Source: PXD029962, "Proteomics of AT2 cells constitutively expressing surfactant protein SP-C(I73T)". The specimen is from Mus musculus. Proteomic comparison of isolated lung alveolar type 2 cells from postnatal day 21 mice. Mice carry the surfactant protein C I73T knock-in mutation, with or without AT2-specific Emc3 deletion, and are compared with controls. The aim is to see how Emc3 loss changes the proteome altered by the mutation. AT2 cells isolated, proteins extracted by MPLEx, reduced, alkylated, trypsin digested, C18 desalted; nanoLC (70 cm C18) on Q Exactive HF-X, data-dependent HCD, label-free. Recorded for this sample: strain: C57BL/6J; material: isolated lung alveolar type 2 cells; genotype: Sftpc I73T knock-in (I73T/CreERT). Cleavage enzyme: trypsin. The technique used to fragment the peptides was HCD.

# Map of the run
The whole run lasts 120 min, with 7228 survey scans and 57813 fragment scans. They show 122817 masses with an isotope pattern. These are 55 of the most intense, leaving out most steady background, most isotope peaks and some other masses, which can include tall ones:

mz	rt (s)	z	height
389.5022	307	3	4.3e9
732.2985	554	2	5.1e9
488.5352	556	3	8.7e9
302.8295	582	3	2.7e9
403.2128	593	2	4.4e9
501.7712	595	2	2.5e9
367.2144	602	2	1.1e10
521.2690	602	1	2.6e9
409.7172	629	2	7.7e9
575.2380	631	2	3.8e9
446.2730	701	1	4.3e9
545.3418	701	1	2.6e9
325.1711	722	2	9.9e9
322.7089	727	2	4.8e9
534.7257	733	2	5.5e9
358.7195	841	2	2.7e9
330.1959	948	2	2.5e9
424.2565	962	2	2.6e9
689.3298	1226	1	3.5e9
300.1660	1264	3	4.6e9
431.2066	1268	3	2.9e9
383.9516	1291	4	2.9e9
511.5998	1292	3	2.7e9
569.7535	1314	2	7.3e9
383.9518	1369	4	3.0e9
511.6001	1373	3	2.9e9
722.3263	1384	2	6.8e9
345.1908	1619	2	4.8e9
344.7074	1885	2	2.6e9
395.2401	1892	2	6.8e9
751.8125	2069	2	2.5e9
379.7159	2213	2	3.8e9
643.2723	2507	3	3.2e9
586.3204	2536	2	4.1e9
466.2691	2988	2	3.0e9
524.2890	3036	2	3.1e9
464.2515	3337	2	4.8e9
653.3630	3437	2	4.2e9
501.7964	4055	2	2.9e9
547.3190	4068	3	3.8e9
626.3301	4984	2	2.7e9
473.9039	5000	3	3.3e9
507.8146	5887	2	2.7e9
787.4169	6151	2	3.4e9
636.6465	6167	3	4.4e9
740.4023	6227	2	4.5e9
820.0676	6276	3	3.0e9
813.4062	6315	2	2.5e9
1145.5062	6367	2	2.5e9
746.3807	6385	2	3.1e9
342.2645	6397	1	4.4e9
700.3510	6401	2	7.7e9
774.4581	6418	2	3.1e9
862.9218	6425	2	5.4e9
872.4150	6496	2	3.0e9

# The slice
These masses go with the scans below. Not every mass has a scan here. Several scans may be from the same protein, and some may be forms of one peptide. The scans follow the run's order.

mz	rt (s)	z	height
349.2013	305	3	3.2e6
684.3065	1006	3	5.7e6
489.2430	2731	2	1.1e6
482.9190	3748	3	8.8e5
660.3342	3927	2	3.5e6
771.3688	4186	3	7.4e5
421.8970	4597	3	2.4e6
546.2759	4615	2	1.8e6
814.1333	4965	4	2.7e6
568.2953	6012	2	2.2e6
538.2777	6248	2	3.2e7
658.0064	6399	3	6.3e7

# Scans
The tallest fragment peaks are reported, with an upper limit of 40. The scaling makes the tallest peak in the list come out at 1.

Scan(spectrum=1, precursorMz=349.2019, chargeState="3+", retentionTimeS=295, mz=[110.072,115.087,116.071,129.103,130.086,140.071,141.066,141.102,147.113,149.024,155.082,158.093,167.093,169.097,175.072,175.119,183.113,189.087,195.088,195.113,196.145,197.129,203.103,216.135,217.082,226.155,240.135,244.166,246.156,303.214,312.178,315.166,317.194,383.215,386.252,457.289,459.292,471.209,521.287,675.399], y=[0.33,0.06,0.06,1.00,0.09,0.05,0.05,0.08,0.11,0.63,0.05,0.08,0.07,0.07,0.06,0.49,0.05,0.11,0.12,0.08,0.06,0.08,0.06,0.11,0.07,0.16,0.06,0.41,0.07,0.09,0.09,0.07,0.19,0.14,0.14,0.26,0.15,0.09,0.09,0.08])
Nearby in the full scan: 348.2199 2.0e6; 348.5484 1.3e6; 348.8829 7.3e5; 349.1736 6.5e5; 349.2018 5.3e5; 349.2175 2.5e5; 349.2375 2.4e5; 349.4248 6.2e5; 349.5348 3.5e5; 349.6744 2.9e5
Fragment annotation: 147.113 y1+ | 244.166 y2+ | 459.292 y4+ | 129.103 y1-H2O+ | 130.086 y1-NH3+ | 226.155 y2-H2O+ | 471.209 b4-NH3+
Plausible peptides:
  KTEEVSKPK, probability 90%

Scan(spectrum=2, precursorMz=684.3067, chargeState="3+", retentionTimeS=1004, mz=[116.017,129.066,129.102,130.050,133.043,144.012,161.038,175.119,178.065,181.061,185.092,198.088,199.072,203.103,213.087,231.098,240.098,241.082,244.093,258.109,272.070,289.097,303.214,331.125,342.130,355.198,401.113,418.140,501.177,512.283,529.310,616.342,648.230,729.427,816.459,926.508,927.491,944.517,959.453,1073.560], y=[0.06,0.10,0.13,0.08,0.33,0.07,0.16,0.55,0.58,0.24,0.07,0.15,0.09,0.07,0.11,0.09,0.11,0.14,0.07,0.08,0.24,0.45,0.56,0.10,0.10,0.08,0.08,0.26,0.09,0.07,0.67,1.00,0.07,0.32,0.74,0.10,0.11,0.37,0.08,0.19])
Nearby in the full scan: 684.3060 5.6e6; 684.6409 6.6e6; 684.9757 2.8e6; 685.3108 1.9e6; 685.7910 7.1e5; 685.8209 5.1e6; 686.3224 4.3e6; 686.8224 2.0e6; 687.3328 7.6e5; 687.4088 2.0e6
Fragment annotation: 175.119 y1+ | 303.214 y2+ | 529.310 y4+ | 616.342 y5+ | 729.427 y6+ | 816.459 y7+ | 944.517 y8+ | 1073.560 y9+ | 289.097 b2+ | 418.140 b3+ | 648.230 b5+ | 512.283 y4-NH3+ | 926.508 y8-H2O+ | 927.491 y8-NH3+ | 272.070 b2-NH3+ | 401.113 b3-NH3+ | 501.177 b4-H2O+ | 133.043 a1+ | 185.092 int(SP) | 203.103 int(ET-CO) | 213.087 int(ET-H2O) | 231.098 int(ET) | 240.098 int(QE-H2O) | 244.093 int(NE) | 258.109 int(QE) | 331.125 int(ESN) | 355.198 int(PEK)
Plausible peptides:
  C(cam)QETESNEEQSISPEKR, probability 99%

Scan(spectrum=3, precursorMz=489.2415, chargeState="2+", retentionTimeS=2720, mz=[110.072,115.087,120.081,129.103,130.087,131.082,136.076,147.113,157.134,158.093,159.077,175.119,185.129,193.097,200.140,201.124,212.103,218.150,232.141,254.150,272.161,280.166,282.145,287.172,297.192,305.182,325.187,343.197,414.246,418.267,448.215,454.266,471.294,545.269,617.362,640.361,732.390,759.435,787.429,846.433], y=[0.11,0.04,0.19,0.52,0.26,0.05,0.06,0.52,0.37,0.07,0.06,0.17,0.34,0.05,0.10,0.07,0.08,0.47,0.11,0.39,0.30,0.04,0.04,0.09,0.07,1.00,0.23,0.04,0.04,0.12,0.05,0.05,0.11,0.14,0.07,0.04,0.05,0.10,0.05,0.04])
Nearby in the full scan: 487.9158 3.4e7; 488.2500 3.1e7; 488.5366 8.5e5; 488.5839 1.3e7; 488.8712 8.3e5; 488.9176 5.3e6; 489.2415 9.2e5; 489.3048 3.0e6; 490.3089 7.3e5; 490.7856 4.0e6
Fragment annotation: 175.119 y1+ | 617.362 y5+ | 732.390 y6+ | 846.433 y7+ | 158.093 y1-NH3+
Plausible peptides:
  MNDSLLER, probability 55%
  MNDLSEIR, probability 35%

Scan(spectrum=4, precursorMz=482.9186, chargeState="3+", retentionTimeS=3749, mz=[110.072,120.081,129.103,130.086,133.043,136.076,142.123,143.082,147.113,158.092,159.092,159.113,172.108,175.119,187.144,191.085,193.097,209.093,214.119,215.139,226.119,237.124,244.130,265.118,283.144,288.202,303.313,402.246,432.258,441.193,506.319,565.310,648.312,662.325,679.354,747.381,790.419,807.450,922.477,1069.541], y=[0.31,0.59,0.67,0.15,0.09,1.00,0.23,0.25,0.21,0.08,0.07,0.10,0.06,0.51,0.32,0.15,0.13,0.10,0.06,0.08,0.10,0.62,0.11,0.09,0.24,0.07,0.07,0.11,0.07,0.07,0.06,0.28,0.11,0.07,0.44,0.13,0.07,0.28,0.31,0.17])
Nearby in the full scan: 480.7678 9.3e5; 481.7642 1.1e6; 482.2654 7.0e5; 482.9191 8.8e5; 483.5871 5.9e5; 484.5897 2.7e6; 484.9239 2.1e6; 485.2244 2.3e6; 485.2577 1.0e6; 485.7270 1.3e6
Fragment annotation: 175.119 y1+ | 288.202 y2+ | 402.246 y3+ | 565.310 y4+ | 679.354 y5+ | 807.450 y6+ | 922.477 y7+ | 1069.541 y8+ | 215.139 b2+ | 158.092 y1-NH3+ | 662.325 y5-NH3+ | 790.419 y6-NH3+ | 187.144 a2+ | 237.124 int(TY-CO) | 244.130 int(DK) | 265.118 int(TY) | 120.081 F immonium | 136.076 Y immonium
Plausible peptides:
  ITYFDKNYNLR, probability 99%

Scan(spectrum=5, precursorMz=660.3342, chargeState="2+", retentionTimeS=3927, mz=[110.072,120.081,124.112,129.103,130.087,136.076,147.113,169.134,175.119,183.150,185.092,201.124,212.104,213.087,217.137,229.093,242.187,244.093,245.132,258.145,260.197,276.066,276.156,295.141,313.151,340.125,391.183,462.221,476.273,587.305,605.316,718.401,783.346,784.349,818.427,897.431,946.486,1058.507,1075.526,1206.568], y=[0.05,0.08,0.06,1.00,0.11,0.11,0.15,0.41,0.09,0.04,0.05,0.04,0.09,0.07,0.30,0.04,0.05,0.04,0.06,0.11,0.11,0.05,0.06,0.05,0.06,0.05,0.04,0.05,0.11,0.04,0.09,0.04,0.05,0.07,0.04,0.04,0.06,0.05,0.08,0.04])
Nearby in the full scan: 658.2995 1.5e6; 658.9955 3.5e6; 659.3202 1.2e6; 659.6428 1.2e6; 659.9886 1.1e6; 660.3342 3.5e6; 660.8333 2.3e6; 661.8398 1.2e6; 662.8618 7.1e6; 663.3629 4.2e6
Fragment annotation: 147.113 y1+ | 260.197 y2+ | 476.273 y4+ | 605.316 y5+ | 718.401 y6+ | 946.486 y8+ | 1075.526 y9+ | 1206.568 y10+ | 245.132 b2+ | 129.103 y1-H2O+ | 130.087 y1-NH3+ | 242.187 y2-H2O+ | 587.305 y5-H2O+ | 1058.507 y9-NH3+ | 217.137 a2+
Plausible peptides:
  IMENNLESELK, probability 99%

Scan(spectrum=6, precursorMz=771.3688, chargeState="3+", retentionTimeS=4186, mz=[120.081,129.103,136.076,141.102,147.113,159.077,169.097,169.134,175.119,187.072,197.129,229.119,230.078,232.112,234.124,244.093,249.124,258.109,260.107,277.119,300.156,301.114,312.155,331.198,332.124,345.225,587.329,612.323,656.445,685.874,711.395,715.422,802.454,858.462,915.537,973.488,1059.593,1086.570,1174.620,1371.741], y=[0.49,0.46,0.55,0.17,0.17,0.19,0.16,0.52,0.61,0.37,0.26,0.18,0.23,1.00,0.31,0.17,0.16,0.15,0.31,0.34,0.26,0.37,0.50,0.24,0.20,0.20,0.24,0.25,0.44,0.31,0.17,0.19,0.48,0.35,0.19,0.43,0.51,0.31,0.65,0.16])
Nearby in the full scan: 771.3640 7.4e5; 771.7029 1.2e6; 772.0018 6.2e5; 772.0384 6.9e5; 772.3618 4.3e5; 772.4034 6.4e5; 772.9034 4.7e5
Fragment annotation: 175.119 y1+ | 345.225 y3+ | 587.329 y5+ | 715.422 y6+ | 802.454 y7+ | 915.537 y8+ | 1059.593 y10+ | 1174.620 y11+ | 685.874 y13++ | 187.072 b2+ | 301.114 b3+ | 159.077 a2+ | 169.134 int(PV-CO) | 197.129 int(PV) | 230.078 int(DN) | 249.124 int(FE-CO) | 277.119 int(FE) | 312.155 int(DPV) | 120.081 F immonium | 136.076 Y immonium
Plausible peptides:
  ADNFEYSDPVDGSISKNQGLR, probability 99%

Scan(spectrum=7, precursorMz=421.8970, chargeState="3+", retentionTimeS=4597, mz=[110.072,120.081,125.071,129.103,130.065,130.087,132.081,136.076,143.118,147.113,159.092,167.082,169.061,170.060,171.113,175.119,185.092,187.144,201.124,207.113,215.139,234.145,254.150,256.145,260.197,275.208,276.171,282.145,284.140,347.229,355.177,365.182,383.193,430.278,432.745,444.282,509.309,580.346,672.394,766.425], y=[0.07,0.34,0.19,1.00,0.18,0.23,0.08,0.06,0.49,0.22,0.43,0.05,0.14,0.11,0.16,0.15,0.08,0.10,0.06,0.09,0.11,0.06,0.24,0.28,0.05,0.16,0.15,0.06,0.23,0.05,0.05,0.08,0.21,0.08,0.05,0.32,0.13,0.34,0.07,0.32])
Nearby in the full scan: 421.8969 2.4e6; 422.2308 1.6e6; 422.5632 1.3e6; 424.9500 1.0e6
Fragment annotation: 147.113 y1+ | 275.208 y2+ | 509.309 y4+ | 580.346 y5+ | 766.425 y6+ | 129.103 y1-H2O+ | 130.087 y1-NH3+ | 169.061 b2-H2O+ | 282.145 b3-H2O+ | 383.193 b4-H2O+ | 355.177 int(PWA) | 120.081 F immonium | 159.092 W immonium
Plausible peptides:
  EGITPWASFKK, probability 98%

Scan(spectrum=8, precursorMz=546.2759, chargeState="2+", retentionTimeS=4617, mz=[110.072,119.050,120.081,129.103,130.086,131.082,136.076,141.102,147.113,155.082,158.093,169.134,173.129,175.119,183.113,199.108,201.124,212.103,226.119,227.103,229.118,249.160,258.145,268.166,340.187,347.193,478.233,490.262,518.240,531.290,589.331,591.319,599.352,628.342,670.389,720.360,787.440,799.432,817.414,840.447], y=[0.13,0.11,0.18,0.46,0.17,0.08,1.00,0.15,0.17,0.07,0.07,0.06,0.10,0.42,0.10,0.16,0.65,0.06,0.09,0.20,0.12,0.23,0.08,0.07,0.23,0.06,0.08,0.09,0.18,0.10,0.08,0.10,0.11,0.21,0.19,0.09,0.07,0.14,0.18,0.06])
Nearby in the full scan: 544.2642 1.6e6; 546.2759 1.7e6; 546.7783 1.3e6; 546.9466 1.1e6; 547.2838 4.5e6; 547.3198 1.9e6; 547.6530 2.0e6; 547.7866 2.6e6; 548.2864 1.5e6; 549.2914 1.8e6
Fragment annotation: 175.119 y1+ | 229.118 b2+ | 158.093 y1-NH3+ | 599.352 y5-CH4SO+ | 670.389 y6-CH4SO+ | 799.432 y7-CH4SO+ | 201.124 a2+
Plausible peptides:
  DLEALM(ox)LDR, probability 55%
  EIEEMKQGK, probability 20%

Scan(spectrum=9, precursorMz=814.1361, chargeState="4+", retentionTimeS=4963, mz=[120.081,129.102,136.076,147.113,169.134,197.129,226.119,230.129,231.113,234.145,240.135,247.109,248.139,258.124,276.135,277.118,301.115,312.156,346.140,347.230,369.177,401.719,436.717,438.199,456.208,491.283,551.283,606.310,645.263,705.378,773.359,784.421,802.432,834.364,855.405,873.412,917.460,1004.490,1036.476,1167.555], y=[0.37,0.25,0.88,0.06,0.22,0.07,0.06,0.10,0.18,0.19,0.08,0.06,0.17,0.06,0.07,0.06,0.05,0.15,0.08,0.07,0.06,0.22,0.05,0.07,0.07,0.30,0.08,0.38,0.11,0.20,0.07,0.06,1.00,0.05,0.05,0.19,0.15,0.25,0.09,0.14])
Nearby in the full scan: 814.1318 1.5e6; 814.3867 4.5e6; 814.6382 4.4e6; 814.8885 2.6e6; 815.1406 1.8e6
Fragment annotation: 147.113 y1+ | 234.145 y2+ | 347.230 y3+ | 491.283 y5+ | 606.310 y6+ | 705.378 y7+ | 802.432 y8+ | 401.719 y8++ | 917.460 y9+ | 1004.490 y10+ | 1167.555 y11+ | 276.135 b2+ | 1036.476 b28+++ | 129.102 y1-H2O+ | 784.421 y8-H2O+ | 258.124 b2-H2O+ | 346.140 b3-NH3+ | 645.263 b6-H2O+ | 773.359 b7-H2O+ | 873.412 b8-NH3+ | 436.717 b8-H2O++ | 248.139 a2+ | 169.134 int(PV-CO) | 197.129 int(PV) | 277.118 int(FE) | 301.115 int(AND) | 312.156 int(DPV) | 369.177 int(PVDG) | 456.208 int(PVDGS) | 120.081 F immonium | 136.076 Y immonium
Plausible peptides:
  QFSANDKVYTVEKADNFEYSDPVDGSISK, probability 90%

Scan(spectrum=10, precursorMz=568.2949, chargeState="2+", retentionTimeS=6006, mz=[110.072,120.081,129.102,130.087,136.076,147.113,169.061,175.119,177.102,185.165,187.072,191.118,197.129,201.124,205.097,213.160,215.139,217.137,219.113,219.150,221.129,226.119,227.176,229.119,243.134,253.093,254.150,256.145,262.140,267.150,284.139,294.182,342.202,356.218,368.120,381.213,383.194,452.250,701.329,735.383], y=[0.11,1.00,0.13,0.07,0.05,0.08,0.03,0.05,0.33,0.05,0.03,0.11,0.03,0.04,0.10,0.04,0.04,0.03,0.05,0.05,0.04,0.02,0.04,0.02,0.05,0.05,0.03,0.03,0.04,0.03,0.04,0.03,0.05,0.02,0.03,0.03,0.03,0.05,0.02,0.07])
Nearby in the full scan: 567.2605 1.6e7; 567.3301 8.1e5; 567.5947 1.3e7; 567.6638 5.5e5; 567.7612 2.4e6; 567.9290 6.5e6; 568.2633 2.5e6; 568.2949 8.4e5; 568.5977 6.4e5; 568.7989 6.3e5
Compared with scan 7, the neutral mass is about 128.09 Da lighter. Recurring here: that scan's y1+. Shifted by that mass: that scan's y4+ to 381.213 (y3+ here), y5+ to 452.250 (y4+ here).
Fragment annotation: 147.113 y1+ | 294.182 y2+ | 381.213 y3+ | 452.250 y4+ | 735.383 y6+ | 187.072 b2+ | 129.102 y1-H2O+ | 130.087 y1-NH3+ | 169.061 b2-H2O+ | 383.194 b4-H2O+ | 197.129 int(IT-H2O) | 215.139 int(IT) | 256.145 int(PW-CO) | 284.139 int(PW) | 120.081 F immonium
Plausible peptides:
  EGITPWASFK, probability 99%

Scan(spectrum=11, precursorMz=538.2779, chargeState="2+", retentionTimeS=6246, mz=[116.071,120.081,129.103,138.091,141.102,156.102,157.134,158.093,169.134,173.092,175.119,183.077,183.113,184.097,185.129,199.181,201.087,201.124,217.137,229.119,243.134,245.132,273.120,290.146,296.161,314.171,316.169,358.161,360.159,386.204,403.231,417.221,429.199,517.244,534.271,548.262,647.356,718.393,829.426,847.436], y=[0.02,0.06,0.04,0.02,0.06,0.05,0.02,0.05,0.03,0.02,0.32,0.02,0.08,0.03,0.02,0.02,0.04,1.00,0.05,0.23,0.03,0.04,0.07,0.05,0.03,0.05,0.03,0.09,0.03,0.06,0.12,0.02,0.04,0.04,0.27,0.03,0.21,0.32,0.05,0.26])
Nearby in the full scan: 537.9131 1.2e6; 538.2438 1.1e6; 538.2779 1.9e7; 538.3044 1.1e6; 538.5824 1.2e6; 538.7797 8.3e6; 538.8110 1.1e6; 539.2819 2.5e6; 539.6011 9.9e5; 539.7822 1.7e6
Fragment annotation: 175.119 y1+ | 290.146 y2+ | 403.231 y3+ | 534.271 y4+ | 647.356 y5+ | 718.393 y6+ | 847.436 y7+ | 229.119 b2+ | 358.161 b3+ | 429.199 b4+ | 158.093 y1-NH3+ | 273.120 y2-NH3+ | 386.204 y3-NH3+ | 517.244 y4-NH3+ | 829.426 y7-H2O+ | 201.124 a2+ | 157.134 int(AL-CO) | 173.092 int(EA-CO) | 183.077 int(EA-H2O) | 185.129 int(AL) | 201.087 int(EA) | 217.137 int(LM-CO) | 243.134 int(LE) | 245.132 int(LM) | 296.161 int(LEA-H2O) | 314.171 int(LEA) | 316.169 int(ALM) | 360.159 int(MLD)
Plausible peptides:
  DLEALMLDR, probability 99%

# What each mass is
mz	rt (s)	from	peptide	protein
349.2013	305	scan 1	KTEEVSKPK	Cast
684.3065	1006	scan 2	C(cam)QETESNEEQSISPEKR	Akap12
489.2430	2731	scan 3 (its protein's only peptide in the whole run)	MNDSLLER (uncertain)	Tmem63a, if the peptide is right (rests on one peptide)
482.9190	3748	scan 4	ITYFDKNYNLR	Dock7
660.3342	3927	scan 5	IMENNLESELK	Dock7
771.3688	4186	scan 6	ADNFEYSDPVDGSISKNQGLR	Pgm1
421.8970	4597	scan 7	EGITPWASFKK	Akap12
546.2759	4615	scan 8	DLEALM(ox)LDR (uncertain)	Pgm1, if the peptide is right
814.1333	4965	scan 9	QFSANDKVYTVEKADNFEYSDPVDGSISK	Pgm1
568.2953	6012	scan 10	EGITPWASFK	Akap12
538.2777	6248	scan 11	DLEALMLDR	Pgm1
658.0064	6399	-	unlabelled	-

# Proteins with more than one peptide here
- Scans 2, 7 and 10: 3 peptides of A-kinase anchor protein 12 (Akap12, Q9WTQ5). These scans cover residues 591-601 and 1280-1296 of its 1684 residues.
- Scans 4 and 5: 2 peptides of Dedicator of cytokinesis protein 7 (Dock7, Q8R1A4). These scans cover residues 761-771 and 1919-1929 of its 2130 residues.
- Scans 6, 9 and 11: 3 peptides of Phosphoglucomutase-1 (Pgm1, Q9D0F9). These scans cover residues 444-452 and 458-491 of its 562 residues. Scan 8 may belong here too.